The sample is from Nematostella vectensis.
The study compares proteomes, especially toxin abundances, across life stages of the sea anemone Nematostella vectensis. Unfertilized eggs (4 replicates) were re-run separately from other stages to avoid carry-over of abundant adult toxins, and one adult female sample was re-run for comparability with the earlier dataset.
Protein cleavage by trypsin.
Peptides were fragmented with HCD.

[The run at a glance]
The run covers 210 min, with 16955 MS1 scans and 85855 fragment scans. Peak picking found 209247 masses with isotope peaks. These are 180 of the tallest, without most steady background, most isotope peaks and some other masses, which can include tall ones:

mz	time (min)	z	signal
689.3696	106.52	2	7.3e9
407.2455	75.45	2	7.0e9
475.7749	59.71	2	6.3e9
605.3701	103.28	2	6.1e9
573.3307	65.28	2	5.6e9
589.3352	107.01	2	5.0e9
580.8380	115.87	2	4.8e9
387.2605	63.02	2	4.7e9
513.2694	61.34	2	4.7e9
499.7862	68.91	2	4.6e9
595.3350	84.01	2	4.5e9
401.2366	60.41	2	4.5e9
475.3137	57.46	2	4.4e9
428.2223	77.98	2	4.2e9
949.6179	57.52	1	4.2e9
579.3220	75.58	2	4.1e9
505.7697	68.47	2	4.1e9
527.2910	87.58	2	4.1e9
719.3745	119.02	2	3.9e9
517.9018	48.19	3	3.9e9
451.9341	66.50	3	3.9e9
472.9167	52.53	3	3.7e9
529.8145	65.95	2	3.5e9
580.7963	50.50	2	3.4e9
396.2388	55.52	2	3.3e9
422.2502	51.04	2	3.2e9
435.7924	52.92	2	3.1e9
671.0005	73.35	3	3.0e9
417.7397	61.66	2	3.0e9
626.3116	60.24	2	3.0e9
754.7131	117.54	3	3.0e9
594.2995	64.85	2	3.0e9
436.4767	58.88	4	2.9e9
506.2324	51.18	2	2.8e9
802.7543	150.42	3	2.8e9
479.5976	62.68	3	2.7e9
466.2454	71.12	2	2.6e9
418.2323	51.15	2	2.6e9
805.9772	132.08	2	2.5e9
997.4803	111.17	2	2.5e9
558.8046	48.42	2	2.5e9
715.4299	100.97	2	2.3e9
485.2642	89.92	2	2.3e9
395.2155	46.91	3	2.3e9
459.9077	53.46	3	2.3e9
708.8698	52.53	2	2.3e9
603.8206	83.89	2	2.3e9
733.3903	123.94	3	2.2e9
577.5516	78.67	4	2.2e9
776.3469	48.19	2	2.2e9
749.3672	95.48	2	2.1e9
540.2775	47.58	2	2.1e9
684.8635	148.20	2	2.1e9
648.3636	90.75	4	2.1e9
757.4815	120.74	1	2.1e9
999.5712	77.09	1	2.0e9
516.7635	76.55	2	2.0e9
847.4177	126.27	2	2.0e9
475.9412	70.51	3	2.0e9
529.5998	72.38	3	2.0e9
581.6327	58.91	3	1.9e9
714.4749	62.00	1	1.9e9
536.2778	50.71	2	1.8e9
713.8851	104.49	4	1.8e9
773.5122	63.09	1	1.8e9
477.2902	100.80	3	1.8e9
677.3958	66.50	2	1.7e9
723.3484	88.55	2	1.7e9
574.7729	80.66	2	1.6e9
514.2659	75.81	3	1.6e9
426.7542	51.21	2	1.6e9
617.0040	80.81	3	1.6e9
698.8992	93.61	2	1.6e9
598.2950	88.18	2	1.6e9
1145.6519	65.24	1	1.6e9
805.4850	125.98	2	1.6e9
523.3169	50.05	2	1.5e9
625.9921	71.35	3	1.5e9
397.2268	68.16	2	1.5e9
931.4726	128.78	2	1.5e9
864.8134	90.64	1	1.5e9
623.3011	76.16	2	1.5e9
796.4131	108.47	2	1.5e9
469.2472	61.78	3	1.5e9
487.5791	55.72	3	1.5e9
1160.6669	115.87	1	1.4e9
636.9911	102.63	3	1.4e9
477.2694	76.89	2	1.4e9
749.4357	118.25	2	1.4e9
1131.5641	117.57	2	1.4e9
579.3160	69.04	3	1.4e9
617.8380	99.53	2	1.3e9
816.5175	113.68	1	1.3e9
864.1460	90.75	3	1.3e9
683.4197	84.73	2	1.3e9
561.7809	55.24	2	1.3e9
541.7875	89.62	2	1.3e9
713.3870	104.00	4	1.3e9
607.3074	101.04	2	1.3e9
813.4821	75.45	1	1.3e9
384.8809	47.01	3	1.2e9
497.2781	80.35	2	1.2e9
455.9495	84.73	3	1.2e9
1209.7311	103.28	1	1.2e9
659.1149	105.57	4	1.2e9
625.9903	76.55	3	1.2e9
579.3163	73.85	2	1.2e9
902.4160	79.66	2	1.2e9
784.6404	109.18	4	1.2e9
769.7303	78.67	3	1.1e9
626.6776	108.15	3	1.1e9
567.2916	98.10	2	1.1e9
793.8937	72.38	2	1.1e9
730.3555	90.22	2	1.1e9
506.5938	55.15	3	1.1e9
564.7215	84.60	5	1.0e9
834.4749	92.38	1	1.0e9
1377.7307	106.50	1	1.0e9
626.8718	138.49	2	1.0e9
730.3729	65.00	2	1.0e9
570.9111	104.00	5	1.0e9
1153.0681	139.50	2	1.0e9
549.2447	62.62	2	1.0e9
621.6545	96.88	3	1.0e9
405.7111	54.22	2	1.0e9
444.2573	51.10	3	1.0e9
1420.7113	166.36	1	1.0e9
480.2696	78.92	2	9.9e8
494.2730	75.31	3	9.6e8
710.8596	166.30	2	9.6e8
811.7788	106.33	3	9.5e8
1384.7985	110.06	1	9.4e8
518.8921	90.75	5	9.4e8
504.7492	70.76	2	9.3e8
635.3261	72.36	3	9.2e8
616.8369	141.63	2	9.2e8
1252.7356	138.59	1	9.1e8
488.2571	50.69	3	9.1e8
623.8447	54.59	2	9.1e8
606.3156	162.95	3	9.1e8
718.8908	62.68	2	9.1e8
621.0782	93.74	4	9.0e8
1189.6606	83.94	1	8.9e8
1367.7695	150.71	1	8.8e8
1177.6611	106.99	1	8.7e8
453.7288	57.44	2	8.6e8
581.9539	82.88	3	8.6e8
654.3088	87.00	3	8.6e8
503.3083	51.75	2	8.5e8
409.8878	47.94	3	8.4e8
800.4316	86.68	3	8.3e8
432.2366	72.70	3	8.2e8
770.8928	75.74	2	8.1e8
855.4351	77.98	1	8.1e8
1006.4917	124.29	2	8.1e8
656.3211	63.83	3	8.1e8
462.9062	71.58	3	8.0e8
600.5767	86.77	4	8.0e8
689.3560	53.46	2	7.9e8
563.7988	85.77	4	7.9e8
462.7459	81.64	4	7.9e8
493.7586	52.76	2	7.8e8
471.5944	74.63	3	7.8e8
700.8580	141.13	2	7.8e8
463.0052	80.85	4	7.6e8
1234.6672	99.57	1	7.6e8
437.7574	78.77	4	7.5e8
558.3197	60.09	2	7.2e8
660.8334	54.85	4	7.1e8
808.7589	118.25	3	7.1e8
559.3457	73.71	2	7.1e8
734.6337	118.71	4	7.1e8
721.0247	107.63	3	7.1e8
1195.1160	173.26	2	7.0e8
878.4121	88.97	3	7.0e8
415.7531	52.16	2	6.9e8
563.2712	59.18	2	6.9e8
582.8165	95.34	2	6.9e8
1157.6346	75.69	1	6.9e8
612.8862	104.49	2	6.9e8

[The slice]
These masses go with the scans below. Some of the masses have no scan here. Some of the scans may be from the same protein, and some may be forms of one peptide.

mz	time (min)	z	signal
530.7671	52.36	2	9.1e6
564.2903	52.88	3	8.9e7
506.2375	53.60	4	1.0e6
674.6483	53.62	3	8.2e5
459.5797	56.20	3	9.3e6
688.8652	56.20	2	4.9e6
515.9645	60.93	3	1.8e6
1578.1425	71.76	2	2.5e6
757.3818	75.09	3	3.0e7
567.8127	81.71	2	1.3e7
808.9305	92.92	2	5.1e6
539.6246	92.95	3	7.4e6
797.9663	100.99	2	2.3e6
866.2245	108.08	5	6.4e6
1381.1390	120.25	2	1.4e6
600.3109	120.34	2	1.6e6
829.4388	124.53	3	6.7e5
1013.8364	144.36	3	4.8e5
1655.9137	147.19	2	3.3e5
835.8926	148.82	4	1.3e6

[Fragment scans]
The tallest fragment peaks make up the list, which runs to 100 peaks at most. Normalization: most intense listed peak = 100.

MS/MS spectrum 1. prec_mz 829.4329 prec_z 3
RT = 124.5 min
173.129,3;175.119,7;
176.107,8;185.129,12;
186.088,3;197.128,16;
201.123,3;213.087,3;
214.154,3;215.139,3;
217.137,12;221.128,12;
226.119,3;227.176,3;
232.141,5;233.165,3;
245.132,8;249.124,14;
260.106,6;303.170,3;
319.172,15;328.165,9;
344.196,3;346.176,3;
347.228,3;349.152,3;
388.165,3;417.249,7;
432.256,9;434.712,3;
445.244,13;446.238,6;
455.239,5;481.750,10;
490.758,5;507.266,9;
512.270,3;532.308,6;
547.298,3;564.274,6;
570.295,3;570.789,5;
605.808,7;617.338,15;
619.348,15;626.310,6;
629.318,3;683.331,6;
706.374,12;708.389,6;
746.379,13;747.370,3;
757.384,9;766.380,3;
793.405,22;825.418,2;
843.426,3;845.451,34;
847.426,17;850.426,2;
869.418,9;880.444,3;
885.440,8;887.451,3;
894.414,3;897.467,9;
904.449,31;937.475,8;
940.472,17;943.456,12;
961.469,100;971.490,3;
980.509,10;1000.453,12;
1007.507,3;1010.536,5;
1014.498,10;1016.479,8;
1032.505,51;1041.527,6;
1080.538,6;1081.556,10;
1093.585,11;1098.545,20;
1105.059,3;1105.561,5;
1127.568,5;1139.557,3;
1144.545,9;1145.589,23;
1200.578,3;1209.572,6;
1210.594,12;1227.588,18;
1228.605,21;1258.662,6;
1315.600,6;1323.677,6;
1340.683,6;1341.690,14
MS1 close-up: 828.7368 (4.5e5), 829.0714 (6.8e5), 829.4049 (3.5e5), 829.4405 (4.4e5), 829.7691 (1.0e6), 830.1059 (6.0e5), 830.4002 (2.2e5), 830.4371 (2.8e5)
Fragment assignments:
| m/z | ion |
|---|---|
| 173.13 | int LS-CO |
| 175.12 | y1 |
| 185.13 | int AL |
| 186.09 | int NA |
| 197.13 | int PV |
| 201.12 | int LS |
| 213.09 | int PD |
| 221.13 | a2 |
| 227.18 | int LL |
| 232.14 | y2 |
| 249.12 | b2 |
| 319.17 | y3 |
| 328.17 | b3-H2O |
| 346.18 | b3 |
| 417.25 | a4 |
| 432.26 | y4 |
| 445.24 | b4 |
| 512.27 | int PDSVI |
| 617.34 | y6 |
| 626.31 | int PDSVIN |
| 746.38 | y7 |
| 757.38 | y16-NH3++ |
| 825.42 | b8-H2O |
| 843.43 | b8 |
| 847.43 | y8 |
| 904.45 | y9 |
| 943.46 | y10-H2O |
| 961.47 | y10 |
| 1014.50 | y11-H2O |
| 1032.51 | y11 |
| 1127.57 | y12-H2O |
| 1145.59 | y12 |
| 1228.61 | b12 |
| 1258.66 | y13 |
| 1323.68 | b13-H2O |
| 1341.69 | b13 |
Leading candidate: FTPVPDSVINSALLAGGTENALSGR, probability 99%
From: Pre-mRNA-processing factor 6 (NEMVEDRAFT_v1g130381, A7SSX5)

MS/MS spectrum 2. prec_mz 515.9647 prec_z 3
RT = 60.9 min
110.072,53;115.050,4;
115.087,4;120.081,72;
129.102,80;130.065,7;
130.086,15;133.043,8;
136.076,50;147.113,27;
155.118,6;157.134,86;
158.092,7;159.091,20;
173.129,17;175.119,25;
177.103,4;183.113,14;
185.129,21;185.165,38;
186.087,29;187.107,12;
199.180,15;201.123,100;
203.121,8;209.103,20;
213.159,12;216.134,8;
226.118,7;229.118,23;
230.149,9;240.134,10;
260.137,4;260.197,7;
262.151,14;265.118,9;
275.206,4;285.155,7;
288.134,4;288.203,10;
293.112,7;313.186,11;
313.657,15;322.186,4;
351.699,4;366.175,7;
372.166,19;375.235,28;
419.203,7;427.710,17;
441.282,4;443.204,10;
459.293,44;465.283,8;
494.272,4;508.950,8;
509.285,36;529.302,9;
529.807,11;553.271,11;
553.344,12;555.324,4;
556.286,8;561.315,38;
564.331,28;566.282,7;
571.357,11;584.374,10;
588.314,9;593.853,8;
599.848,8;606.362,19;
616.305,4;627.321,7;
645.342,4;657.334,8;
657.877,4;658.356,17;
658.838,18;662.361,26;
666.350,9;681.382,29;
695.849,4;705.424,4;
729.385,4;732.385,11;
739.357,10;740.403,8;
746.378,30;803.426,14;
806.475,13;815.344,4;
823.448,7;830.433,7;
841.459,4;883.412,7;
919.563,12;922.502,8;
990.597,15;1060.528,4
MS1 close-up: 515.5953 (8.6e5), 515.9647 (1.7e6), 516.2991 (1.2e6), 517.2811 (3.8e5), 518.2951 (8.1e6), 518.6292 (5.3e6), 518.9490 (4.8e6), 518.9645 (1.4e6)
Fragment assignments:
| m/z | ion |
|---|---|
| 110.07 | imm. H |
| 120.08 | imm. F |
| 129.10 | y1-H2O |
| 130.09 | y1-NH3 |
| 136.08 | imm. Y |
| 147.11 | y1 |
| 157.13 | a2 |
| 185.13 | b2 |
| 230.15 | y4++ |
| 275.21 | y2 |
| 313.19 | int PSK |
| 322.19 | int HAL |
| 372.17 | int YAH |
| 441.28 | y4-H2O |
| 443.20 | int YAHA |
| 459.29 | y4 |
| 555.32 | y10-H2O++ |
| 556.29 | b5 |
| 564.33 | y10++ |
| 599.85 | y11++ |
| 606.36 | y5 |
| 627.32 | b6 |
| 681.38 | y12++ |
| 705.42 | y6 |
| 740.40 | b7 |
| 806.48 | y7 |
| 823.45 | b8-H2O |
| 841.46 | b8 |
| 919.56 | y8 |
| 922.50 | b9-H2O |
| 990.60 | y9 |
Leading candidate: AIYAHALTVFPSKK, probability 99%
From: Pre-mRNA-processing factor 6 (NEMVEDRAFT_v1g130381, A7SSX5)

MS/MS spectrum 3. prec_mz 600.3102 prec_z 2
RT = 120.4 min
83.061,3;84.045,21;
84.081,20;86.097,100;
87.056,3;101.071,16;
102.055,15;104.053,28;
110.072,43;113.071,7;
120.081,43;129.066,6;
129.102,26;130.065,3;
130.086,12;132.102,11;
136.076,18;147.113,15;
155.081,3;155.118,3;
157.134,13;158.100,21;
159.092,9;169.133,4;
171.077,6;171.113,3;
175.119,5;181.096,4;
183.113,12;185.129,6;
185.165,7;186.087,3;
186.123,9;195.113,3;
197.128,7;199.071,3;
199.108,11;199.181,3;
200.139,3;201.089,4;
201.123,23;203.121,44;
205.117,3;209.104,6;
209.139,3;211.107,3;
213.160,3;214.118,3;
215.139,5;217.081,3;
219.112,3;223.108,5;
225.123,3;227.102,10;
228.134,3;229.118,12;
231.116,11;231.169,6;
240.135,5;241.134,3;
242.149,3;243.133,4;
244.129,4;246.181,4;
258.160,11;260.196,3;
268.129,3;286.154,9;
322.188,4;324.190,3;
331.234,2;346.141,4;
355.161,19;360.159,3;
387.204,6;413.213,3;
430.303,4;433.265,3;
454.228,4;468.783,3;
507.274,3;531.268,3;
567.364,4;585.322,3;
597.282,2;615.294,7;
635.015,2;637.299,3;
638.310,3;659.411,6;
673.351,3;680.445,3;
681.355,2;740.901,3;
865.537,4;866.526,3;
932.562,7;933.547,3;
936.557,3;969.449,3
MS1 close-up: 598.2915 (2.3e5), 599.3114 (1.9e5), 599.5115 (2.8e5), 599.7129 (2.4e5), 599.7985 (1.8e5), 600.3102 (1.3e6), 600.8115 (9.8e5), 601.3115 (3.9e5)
Fragment assignments:
| m/z | ion |
|---|---|
| 84.05 | imm. E-H2O |
| 86.10 | imm. L/I |
| 101.07 | imm. Q |
| 102.06 | imm. E |
| 104.05 | imm. M |
| 132.10 | y1 |
| 159.09 | imm. W |
| 213.16 | y2-H2O |
| 231.17 | y2 |
| 258.16 | a2 |
| 286.15 | b2 |
| 355.16 | int PEQ |
| 387.20 | b3 |
| 454.23 | int PEQV |
| 585.32 | y5 |
| 597.28 | b5-H2O |
| 615.29 | b5 |
| 969.45 | b8 |
Leading candidate: WVTPMPEQVL, probability 95%
From: NADH dehydrogenase [ubiquinone] 1 alpha subcomplex subunit 13 (NEMVEDRAFT_v1g108313, A7S864)

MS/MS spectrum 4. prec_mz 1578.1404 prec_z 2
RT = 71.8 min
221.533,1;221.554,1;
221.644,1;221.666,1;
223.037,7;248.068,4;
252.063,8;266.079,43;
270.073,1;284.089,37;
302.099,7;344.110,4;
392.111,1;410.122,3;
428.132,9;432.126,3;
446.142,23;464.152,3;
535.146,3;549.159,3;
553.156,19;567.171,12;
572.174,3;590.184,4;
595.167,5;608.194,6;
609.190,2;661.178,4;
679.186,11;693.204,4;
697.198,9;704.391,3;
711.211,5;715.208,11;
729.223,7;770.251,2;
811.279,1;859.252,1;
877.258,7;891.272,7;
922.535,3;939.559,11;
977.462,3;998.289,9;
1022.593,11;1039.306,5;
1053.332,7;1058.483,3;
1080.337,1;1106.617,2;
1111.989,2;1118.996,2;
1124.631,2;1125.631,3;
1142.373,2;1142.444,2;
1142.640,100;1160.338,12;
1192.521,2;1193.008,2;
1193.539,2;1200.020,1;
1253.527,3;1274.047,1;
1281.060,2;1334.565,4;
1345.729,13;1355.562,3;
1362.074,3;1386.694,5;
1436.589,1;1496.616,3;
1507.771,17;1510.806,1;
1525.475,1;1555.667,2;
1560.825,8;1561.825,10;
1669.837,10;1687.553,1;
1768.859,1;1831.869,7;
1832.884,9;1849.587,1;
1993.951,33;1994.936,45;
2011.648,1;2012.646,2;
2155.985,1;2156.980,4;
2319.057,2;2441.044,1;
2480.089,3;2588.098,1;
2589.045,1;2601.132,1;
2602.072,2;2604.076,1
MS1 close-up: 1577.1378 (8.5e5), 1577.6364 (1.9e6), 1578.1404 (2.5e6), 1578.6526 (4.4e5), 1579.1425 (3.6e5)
Fragment assignments: -
Leading candidate: no confident match

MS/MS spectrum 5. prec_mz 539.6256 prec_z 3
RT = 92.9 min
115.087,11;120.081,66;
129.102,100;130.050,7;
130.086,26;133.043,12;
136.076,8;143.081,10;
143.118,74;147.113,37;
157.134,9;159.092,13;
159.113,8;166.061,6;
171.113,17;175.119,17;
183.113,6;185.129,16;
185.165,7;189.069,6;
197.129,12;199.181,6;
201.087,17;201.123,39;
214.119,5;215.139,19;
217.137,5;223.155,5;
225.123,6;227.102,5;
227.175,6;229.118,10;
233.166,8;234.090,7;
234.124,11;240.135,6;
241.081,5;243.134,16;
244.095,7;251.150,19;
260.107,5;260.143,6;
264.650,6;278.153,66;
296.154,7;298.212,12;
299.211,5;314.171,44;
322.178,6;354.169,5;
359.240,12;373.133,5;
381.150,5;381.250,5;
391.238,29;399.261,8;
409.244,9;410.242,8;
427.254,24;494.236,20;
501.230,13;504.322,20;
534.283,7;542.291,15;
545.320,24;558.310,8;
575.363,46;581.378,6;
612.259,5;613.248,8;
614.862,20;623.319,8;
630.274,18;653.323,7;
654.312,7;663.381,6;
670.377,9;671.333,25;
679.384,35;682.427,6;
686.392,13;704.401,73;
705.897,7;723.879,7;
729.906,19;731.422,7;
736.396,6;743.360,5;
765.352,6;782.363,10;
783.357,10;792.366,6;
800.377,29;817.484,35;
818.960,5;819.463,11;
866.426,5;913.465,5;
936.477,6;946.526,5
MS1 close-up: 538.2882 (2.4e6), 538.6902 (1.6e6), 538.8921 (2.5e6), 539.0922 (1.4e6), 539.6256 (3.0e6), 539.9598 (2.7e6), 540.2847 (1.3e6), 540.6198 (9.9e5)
Fragment assignments:
| m/z | ion |
|---|---|
| 129.10 | y1-H2O |
| 130.09 | y1-NH3 |
| 143.12 | a2 |
| 147.11 | y1 |
| 171.11 | b2 |
| 260.14 | y2-H2O |
| 278.15 | y2 |
| 298.21 | int ALI |
| 299.21 | b3 |
| 314.17 | int LEA |
| 373.13 | int ENE |
| 391.24 | y3 |
| 409.24 | y7++ |
| 410.24 | b4-H2O |
| 427.25 | int LEAL |
| 501.23 | int KENE |
| 504.32 | y4 |
| 542.29 | b5 |
| 575.36 | y5 |
| 653.32 | b6-H2O |
| 654.31 | b6-NH3 |
| 671.33 | b6 |
| 686.39 | y6-H2O |
| 704.40 | y6 |
| 723.88 | y12++ |
| 782.36 | b7-H2O |
| 783.36 | b7-NH3 |
| 800.38 | b7 |
| 817.48 | y7 |
| 913.47 | b8 |
| 946.53 | y8 |
Leading candidate: GLKENEELEALIMK, probability 99%
From: NADH dehydrogenase [ubiquinone] 1 alpha subcomplex subunit 13 (NEMVEDRAFT_v1g108313, A7S864)

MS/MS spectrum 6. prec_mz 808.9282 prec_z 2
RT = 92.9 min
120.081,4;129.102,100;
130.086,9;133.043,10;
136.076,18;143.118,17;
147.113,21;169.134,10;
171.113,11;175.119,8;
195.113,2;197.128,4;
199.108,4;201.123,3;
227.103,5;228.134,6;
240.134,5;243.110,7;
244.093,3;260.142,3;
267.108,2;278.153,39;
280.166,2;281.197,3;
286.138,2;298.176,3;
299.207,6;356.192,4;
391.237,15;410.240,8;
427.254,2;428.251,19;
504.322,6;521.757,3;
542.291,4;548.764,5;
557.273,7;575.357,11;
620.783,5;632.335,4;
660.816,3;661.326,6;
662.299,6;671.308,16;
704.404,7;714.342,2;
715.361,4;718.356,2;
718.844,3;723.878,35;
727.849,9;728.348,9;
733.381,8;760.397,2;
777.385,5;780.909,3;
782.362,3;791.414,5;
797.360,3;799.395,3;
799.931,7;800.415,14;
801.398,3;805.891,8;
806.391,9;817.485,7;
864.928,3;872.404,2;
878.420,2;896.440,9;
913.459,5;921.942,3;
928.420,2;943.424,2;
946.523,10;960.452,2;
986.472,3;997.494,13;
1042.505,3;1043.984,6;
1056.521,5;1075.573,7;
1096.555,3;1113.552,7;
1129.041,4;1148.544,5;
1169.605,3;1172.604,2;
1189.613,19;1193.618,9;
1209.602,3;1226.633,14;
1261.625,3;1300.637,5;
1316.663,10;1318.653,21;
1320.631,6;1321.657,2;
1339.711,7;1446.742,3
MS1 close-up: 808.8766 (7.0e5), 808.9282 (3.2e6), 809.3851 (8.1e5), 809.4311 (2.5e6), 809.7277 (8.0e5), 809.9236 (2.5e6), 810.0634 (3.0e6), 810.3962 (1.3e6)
Same neutral mass as scan 5, at another charge and at about the same time. The peaks in common include scan 5's y2, y3, y4, y5, y6, y7, y8 and y12++.
Fragment assignments:
| m/z | ion |
|---|---|
| 129.10 | y1-H2O |
| 130.09 | y1-NH3 |
| 143.12 | a2 |
| 147.11 | y1 |
| 171.11 | b2 |
| 244.09 | int EN |
| 260.14 | y2-H2O |
| 278.15 | y2 |
| 281.20 | b3-H2O |
| 299.21 | b3 |
| 391.24 | y3 |
| 410.24 | b4-H2O |
| 427.25 | int LEAL |
| 428.25 | b4 |
| 504.32 | y4 |
| 521.76 | b9++ |
| 542.29 | b5 |
| 548.76 | b10-NH3++ |
| 557.27 | b10++ |
| 575.36 | y5 |
| 704.40 | y6 |
| 715.36 | y12-NH3++ |
| 723.88 | y12++ |
| 782.36 | b7-H2O |
| 799.93 | p-H2O++ |
| 800.42 | p-NH3++ |
| 817.49 | y7 |
| 896.44 | b8-NH3 |
| 913.46 | b8 |
| 946.52 | y8 |
| 1042.51 | b9 |
| 1075.57 | y9 |
| 1113.55 | b10 |
| 1189.61 | y10 |
| 1209.60 | b11-NH3 |
| 1226.63 | b11 |
| 1300.64 | y11-H2O |
| 1318.65 | y11 |
| 1339.71 | b12 |
| 1446.74 | y12 |
Leading candidate: GLKENEELEALIMK, probability 99%
From: NADH dehydrogenase [ubiquinone] 1 alpha subcomplex subunit 13 (NEMVEDRAFT_v1g108313, A7S864)

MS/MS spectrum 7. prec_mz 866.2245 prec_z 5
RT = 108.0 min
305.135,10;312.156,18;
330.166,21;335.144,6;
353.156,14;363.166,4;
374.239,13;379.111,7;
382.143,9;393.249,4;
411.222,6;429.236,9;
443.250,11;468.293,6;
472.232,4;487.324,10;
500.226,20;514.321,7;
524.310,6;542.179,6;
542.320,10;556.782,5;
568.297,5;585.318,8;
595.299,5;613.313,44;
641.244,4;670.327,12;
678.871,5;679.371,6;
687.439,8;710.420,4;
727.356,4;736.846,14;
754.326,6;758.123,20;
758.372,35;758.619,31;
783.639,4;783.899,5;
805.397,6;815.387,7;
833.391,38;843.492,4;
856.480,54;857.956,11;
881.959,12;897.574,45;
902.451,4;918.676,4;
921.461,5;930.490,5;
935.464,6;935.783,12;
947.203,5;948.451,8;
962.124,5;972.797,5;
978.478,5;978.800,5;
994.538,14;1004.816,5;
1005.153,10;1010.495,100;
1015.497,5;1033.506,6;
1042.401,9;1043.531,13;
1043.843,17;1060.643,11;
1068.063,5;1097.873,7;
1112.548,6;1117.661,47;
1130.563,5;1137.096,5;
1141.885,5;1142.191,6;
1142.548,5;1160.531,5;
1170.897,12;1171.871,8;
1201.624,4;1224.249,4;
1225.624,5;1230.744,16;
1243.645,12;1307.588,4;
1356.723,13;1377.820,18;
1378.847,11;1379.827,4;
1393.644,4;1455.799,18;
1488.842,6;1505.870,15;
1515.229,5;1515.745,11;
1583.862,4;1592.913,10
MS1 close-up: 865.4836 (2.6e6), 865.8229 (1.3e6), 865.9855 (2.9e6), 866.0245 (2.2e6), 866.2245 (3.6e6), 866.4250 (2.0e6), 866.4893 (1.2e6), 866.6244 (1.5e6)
Fragment assignments:
| m/z | ion |
|---|---|
| 312.16 | b3-H2O |
| 330.17 | b3 |
| 379.11 | int C[+57.0215]SM |
| 382.14 | int SMY |
| 393.25 | y3 |
| 429.24 | int SELV |
| 443.25 | b4 |
| 472.23 | y7++ |
| 514.32 | a5 |
| 524.31 | b5-H2O |
| 542.32 | b5 |
| 670.33 | y10-NH3++ |
| 727.36 | y11++ |
| 783.90 | y12++ |
| 881.96 | y14++ |
| 902.45 | b8 |
| 935.46 | y22+++ |
| 994.54 | y16++ |
| 1010.50 | y24+++ |
| 1015.50 | b9-H2O |
| 1033.51 | b9 |
| 1043.53 | y25+++ |
| 1068.06 | y17++ |
| 1097.87 | y26+++ |
| 1515.23 | y24++ |
Leading candidate: LSELVLC[+57.0215]SMYVPQC[+57.0215]QDEHFPKPVLPC[+57.0215]RPVC[+57.0215]YQFVK selected as M+3, probability 90%
From: FZ domain-containing protein (NEMVEDRAFT_v1g243916, A7SA89)

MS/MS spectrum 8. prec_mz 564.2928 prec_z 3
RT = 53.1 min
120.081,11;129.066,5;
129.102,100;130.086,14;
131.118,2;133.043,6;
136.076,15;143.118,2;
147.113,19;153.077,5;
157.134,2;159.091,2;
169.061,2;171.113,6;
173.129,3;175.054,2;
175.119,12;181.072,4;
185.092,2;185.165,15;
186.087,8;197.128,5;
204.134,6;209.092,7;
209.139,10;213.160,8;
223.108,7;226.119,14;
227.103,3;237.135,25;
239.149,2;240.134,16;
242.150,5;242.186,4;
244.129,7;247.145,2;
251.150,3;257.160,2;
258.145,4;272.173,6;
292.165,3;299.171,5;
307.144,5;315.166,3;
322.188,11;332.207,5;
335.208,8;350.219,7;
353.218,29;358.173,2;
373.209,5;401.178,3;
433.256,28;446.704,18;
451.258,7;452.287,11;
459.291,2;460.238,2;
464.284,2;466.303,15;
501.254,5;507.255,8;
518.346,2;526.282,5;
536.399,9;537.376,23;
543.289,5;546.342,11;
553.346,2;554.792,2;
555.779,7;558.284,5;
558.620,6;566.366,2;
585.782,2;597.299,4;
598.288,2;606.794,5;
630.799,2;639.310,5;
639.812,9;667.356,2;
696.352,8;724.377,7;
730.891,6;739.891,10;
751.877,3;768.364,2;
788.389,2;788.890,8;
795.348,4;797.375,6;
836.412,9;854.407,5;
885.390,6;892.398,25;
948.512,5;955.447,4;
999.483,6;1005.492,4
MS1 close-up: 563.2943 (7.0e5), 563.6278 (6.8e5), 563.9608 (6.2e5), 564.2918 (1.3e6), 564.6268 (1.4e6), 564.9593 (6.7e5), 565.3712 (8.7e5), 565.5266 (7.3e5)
Fragment assignments:
| m/z | ion |
|---|---|
| 129.10 | y1-H2O |
| 130.09 | y1-NH3 |
| 133.04 | imm. C(cam) |
| 147.11 | y1 |
| 223.11 | b4++ |
| 226.12 | b2-H2O |
| 227.10 | b2-NH3 |
| 244.13 | b2 |
| 307.14 | y2 |
| 358.17 | b3 |
| 446.70 | y7++ |
| 507.26 | y4 |
| 558.28 | b5 |
| 558.62 | p-NH3+++ |
| 667.36 | y11++ |
| 724.38 | y12++ |
| 795.35 | y6 |
| 892.40 | y7 |
| 1005.49 | y8 |
Leading candidate: DKNSIKIPC[+57.0215]QSLC[+57.0215]K, probability 99%
From: FZ domain-containing protein (NEMVEDRAFT_v1g243916, A7SA89)

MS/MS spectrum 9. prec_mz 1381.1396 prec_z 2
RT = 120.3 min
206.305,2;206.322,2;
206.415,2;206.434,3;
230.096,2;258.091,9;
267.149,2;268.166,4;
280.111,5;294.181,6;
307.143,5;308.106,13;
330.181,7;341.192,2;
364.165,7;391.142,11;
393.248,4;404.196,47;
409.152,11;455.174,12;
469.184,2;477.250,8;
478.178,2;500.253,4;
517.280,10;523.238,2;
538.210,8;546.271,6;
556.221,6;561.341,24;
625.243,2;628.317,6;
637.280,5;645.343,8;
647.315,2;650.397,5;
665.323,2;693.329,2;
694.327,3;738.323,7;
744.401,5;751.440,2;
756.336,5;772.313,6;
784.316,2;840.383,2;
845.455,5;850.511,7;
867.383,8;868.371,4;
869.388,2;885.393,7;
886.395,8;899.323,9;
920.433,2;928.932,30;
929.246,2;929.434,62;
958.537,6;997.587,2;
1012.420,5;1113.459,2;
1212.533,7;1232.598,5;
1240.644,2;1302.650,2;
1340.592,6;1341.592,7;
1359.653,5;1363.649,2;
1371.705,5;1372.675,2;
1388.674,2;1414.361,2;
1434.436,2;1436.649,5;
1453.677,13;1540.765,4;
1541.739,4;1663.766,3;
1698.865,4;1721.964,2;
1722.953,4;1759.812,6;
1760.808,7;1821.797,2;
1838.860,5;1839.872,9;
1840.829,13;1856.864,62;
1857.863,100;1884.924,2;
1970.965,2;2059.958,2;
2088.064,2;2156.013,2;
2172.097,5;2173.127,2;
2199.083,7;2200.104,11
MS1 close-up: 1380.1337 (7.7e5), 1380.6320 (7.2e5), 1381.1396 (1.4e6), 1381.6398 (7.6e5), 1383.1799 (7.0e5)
Fragment assignments:
| m/z | ion |
|---|---|
| 267.15 | a2 |
| 307.14 | y2 |
| 391.14 | int C[+57.0215]FT-H2O |
| 404.20 | y3 |
| 409.15 | int C[+57.0215]FT |
| 455.17 | b3 |
| 469.18 | int PPC[+57.0215]N |
| 500.25 | y4-NH3 |
| 517.28 | y4 |
| 556.22 | int FC[+57.0215]FT |
| 628.32 | y5-NH3 |
| 645.34 | y5 |
| 744.40 | y6 |
| 772.31 | b6-H2O |
| 845.46 | y7 |
| 885.39 | b7-H2O |
| 886.40 | b7-H2O isotope |
| 928.93 | y16++ |
| 929.43 | y16++ isotope |
| 958.54 | y8 |
| 1388.67 | y12 |
| 1759.81 | y15 |
| 1760.81 | y15 isotope |
| 1838.86 | y16-H2O |
| 1839.87 | y16-H2O isotope |
| 1856.86 | y16 |
| 1857.86 | y16 isotope |
Leading candidate: FFC[+57.0215]FTSLPPC[+57.0215]NSNNDLTVQLPC[+57.0215]K selected as M+2, probability 95%
From: FZ domain-containing protein (NEMVEDRAFT_v1g243916, A7SA89)

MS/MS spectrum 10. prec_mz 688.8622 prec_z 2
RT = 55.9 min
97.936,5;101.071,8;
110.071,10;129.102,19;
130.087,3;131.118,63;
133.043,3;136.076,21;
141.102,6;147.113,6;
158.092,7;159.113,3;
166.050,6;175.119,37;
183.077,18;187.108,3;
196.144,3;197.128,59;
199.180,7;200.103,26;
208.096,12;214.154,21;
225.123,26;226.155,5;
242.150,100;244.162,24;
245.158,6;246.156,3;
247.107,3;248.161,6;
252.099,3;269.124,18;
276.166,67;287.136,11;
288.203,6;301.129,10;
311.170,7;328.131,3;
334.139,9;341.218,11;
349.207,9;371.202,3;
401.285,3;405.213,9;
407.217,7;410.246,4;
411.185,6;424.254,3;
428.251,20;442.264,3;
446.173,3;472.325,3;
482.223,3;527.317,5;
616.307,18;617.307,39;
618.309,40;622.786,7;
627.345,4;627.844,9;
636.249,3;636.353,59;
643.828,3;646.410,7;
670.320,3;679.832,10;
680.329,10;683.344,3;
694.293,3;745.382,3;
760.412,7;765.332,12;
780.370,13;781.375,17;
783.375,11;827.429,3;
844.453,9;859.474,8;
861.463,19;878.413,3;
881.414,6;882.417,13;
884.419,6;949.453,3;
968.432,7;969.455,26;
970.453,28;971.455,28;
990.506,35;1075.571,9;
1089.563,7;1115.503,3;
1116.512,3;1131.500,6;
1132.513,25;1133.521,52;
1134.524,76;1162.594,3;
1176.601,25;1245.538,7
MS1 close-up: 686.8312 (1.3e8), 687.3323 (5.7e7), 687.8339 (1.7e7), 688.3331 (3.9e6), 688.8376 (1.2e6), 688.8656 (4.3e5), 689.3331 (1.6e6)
Fragment assignments:
| m/z | ion |
|---|---|
| 101.07 | imm. Q |
| 133.04 | imm. C(cam) |
| 158.09 | y1-NH3 |
| 175.12 | y1 |
| 183.08 | b2-NH3 |
| 200.10 | b2 |
| 269.12 | b3-H2O |
| 287.14 | b3 |
| 288.20 | y2 |
| 401.29 | y3 |
| 472.33 | y4 |
| 643.83 | y11-H2O++ |
| 679.83 | p-NH3++ |
| 680.33 | p-NH3++ isotope |
| 760.41 | y6 |
| 861.46 | y7 |
| 990.51 | y8 |
| 1089.56 | y9 |
| 1176.60 | y10 |
Leading candidate: AQSVETC[+57.0215]QAIIR selected as M+1, probability 90%
From: Pre-mRNA-processing factor 6 (NEMVEDRAFT_v1g130381, A7SSX5)

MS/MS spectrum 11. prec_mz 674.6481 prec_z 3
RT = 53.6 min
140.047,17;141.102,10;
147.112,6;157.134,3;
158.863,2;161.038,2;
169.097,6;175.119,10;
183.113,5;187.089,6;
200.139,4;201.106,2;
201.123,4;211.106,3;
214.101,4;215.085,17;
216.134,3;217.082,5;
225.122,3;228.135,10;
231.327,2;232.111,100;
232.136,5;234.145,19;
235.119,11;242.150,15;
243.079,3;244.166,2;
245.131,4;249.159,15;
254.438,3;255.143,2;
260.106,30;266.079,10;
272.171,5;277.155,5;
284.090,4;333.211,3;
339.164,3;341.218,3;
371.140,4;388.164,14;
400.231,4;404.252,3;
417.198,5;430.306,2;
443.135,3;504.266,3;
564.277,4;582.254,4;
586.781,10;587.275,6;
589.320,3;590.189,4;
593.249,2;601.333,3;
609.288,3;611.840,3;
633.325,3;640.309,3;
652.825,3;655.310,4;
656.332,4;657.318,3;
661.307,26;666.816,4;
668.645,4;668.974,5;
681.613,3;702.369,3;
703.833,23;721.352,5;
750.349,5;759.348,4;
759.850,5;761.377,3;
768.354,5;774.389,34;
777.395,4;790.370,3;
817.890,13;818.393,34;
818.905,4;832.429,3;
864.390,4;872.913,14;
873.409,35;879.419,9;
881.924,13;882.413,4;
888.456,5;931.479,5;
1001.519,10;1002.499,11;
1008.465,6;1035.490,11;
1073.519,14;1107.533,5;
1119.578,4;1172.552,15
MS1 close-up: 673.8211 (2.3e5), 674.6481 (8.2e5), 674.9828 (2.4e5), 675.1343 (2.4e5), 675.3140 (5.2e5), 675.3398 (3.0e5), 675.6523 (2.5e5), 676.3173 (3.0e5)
Fragment assignments:
| m/z | ion |
|---|---|
| 147.11 | y1 |
| 200.14 | int VQ-CO |
| 216.13 | y2-H2O |
| 228.14 | int VQ |
| 232.11 | a2 |
| 234.15 | y2 |
| 235.12 | int PH |
| 260.11 | b2 |
| 333.21 | y3 |
| 371.14 | b3-NH3 |
| 388.16 | b3 |
| 404.25 | y4 |
| 564.28 | y5 |
| 586.78 | y10++ |
| 655.31 | y11++ |
| 668.65 | p-H2O+++ |
| 668.97 | p-NH3+++ |
| 703.83 | y12++ |
| 750.35 | y6 |
| 759.35 | y13-H2O++ |
| 759.85 | y13-NH3++ |
| 768.35 | y13++ |
| 817.89 | y14++ |
| 872.91 | y15-H2O++ |
| 873.41 | y15-NH3++ |
| 881.92 | y15++ |
| 1035.49 | y9 |
| 1172.55 | y10 |
Leading candidate: C[+57.0215]VQVEPHHGEVWC[+57.0215]AVSK, probability 99%
From: Pre-mRNA-processing factor 6 (NEMVEDRAFT_v1g130381, A7SSX5)

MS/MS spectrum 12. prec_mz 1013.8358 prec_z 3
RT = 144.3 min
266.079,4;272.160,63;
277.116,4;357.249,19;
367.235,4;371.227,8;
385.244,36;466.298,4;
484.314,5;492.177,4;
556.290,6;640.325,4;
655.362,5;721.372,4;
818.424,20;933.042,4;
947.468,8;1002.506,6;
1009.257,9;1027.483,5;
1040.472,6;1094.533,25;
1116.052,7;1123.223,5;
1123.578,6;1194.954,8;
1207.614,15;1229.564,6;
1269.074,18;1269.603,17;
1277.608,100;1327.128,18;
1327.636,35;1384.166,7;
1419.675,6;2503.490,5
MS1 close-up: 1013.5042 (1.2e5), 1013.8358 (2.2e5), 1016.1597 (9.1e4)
Fragment assignments:
| m/z | ion |
|---|---|
| 272.16 | b3 |
| 277.12 | int FE |
| 357.25 | a4 |
| 367.24 | b4-H2O |
| 385.24 | b4 |
| 466.30 | b5-H2O |
| 484.31 | b5 |
| 556.29 | y4 |
| 655.36 | y5 |
| 818.42 | y6 |
| 947.47 | y7 |
| 1094.53 | y8 |
| 1207.61 | y9 |
| 1269.07 | y20-NH3++ |
| 1277.61 | y20++ |
| 1327.13 | y21++ |
| 1327.64 | y21++ isotope |
Leading candidate: SLAIVPPERDNYPAFC[+57.0215]IFEYVYFAR selected as M+2, probability 70%; SLAIVPPERDN[+0.9840]YPAFC[+57.0215]IFEYVYFAR selected as M+1, probability 20%
From: Amidophosphoribosyltransferase (NEMVEDRAFT_v1g248582, A7T274)

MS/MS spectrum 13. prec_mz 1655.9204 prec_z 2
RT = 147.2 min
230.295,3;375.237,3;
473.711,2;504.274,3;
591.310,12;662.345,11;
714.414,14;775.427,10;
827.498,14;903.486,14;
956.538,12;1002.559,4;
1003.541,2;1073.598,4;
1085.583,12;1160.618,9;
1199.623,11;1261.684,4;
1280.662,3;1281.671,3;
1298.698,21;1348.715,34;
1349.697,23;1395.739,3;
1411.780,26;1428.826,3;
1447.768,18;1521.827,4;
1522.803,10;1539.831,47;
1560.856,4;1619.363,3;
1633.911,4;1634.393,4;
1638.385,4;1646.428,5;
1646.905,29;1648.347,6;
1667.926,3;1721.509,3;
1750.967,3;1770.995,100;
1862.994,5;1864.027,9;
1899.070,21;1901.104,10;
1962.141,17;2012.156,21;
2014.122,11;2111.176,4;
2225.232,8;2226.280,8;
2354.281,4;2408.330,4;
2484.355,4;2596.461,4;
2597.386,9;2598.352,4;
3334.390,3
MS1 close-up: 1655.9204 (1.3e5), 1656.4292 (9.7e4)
Fragment assignments: -
Leading candidate: unidentified

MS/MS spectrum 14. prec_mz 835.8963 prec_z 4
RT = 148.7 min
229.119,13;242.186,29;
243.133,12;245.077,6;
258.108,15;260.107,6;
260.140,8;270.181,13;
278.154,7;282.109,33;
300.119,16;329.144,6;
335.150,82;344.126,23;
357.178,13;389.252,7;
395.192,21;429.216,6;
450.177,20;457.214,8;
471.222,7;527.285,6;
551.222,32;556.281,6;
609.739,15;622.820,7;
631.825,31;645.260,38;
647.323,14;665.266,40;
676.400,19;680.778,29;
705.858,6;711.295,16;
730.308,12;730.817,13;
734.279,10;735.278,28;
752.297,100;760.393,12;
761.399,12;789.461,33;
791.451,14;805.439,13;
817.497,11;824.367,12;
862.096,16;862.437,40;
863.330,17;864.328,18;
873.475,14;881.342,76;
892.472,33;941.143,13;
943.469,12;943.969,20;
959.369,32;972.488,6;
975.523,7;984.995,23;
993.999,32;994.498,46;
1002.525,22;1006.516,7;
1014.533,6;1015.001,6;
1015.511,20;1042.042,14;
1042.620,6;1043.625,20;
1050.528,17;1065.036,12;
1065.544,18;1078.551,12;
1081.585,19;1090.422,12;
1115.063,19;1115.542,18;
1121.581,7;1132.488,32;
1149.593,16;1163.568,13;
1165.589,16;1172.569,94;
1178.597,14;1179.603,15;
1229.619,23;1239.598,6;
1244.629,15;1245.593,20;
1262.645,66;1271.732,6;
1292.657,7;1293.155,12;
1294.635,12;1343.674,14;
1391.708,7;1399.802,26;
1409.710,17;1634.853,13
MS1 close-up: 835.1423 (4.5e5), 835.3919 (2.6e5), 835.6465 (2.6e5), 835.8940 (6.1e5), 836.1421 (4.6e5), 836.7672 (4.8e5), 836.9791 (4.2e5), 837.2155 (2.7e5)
Fragment assignments:
| m/z | ion |
|---|---|
| 335.15 | y2 |
| 450.18 | y3 |
| 551.22 | y4 |
| 665.27 | y5 |
| 734.28 | y6-H2O |
| 735.28 | y6-NH3 |
| 752.30 | y6 |
| 760.39 | b7 |
| 761.40 | b7 isotope |
| 863.33 | y7-H2O |
| 864.33 | y7-H2O isotope |
| 873.48 | b8 |
| 881.34 | y7 |
| 943.47 | b16++ |
| 943.97 | b16++ isotope |
| 985.00 | b17-H2O++ |
| 994.00 | b17++ |
| 994.50 | b17++ isotope |
| 1002.53 | b9 |
| 1050.53 | b18++ |
| 1115.06 | b19++ |
| 1149.59 | b10 |
| 1163.57 | b20-H2O++ |
| 1172.57 | b20++ |
| 1391.71 | b12 |
Leading candidate: KPVNSFSLEFLEEIHDTLEDLESNTDC[+57.0215]R selected as M+3, probability 99%
From: Enoyl-CoA delta isomerase 1, mitochondrial (NEMVEDRAFT_v1g202353, A7RUI0)

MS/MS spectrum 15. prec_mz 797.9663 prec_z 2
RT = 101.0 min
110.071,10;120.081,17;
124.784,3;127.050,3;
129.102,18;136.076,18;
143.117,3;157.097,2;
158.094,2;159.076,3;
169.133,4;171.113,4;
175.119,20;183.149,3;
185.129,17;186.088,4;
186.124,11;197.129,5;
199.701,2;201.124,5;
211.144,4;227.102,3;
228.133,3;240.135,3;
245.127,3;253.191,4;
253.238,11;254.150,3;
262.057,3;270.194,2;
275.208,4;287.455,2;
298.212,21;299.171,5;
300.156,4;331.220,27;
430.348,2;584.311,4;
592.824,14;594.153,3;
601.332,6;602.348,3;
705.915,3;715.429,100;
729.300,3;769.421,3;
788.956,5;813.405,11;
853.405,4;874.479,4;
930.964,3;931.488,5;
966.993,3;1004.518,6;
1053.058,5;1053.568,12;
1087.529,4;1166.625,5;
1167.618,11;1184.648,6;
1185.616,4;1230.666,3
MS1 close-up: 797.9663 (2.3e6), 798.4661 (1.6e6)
Fragment assignments:
| m/z | ion |
|---|---|
| 158.09 | y1-NH3 |
| 175.12 | y1 |
| 185.13 | b2 |
| 298.21 | b3 |
| 331.22 | y2 |
| 584.31 | y10-NH3++ |
| 592.82 | y10++ |
| 705.92 | y12++ |
| 788.96 | p-H2O++ |
| 1166.63 | y10-H2O |
| 1167.62 | y10-NH3 |
| 1184.65 | y10 |
Leading candidate: IALLPLLQAESDRR, probability 90%
From: NADH dehydrogenase [ubiquinone] 1 alpha subcomplex subunit 13 (NEMVEDRAFT_v1g108313, A7S864)

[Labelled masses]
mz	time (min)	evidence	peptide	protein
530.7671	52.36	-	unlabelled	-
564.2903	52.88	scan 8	DKNSIKIPC[+57.0215]QSLC[+57.0215]K	FZ domain-containing protein (A7SA89)
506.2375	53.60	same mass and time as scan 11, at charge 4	C[+57.0215]VQVEPHHGEVWC[+57.0215]AVSK	Pre-mRNA-processing factor 6 (A7SSX5)
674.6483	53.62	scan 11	C[+57.0215]VQVEPHHGEVWC[+57.0215]AVSK	Pre-mRNA-processing factor 6 (A7SSX5)
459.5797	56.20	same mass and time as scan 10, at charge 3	AQSVETC[+57.0215]QAIIR selected as M+1	Pre-mRNA-processing factor 6 (A7SSX5)
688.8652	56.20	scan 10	AQSVETC[+57.0215]QAIIR selected as M+1	Pre-mRNA-processing factor 6 (A7SSX5)
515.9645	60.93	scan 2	AIYAHALTVFPSKK	Pre-mRNA-processing factor 6 (A7SSX5)
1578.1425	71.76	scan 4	unlabelled	-
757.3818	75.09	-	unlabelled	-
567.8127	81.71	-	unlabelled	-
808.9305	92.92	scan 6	GLKENEELEALIMK	NADH dehydrogenase [ubiquinone] 1 alpha subcomplex subunit 13 (A7S864)
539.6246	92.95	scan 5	GLKENEELEALIMK	NADH dehydrogenase [ubiquinone] 1 alpha subcomplex subunit 13 (A7S864)
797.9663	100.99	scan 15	IALLPLLQAESDRR	NADH dehydrogenase [ubiquinone] 1 alpha subcomplex subunit 13 (A7S864)
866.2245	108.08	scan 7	LSELVLC[+57.0215]SMYVPQC[+57.0215]QDEHFPKPVLPC[+57.0215]RPVC[+57.0215]YQFVK selected as M+3	FZ domain-containing protein (A7SA89)
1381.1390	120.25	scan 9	FFC[+57.0215]FTSLPPC[+57.0215]NSNNDLTVQLPC[+57.0215]K selected as M+2	FZ domain-containing protein (A7SA89)
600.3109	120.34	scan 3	WVTPMPEQVL	NADH dehydrogenase [ubiquinone] 1 alpha subcomplex subunit 13 (A7S864)
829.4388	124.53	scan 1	FTPVPDSVINSALLAGGTENALSGR	Pre-mRNA-processing factor 6 (A7SSX5)
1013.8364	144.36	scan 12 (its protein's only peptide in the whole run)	SLAIVPPERDNYPAFC[+57.0215]IFEYVYFAR selected as M+2 (uncertain)	Amidophosphoribosyltransferase (A7T274) (rests on one peptide)
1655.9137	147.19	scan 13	unlabelled	-
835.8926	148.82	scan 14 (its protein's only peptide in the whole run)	KPVNSFSLEFLEEIHDTLEDLESNTDC[+57.0215]R selected as M+3	Enoyl-CoA delta isomerase 1, mitochondrial (A7RUI0) (rests on one peptide)

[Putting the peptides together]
- Scans 1, 2, 10 and 11: 4 peptides of Pre-mRNA-processing factor 6 (NEMVEDRAFT_v1g130381, A7SSX5). These scans cover residues 175-199, 508-519, 553-566 and 893-909 of its 935 residues.
- Scans 3, 5, 6 and 15: 3 peptides of NADH dehydrogenase [ubiquinone] 1 alpha subcomplex subunit 13 (NEMVEDRAFT_v1g108313, A7S864). These scans cover residues 67-80, 84-97 and 114-123 of its 123 residues.
- Scans 7, 8 and 9: 3 peptides of FZ domain-containing protein (NEMVEDRAFT_v1g243916, A7SA89). These scans cover residues 219-232, 360-394 and 492-514 of its 1276 residues.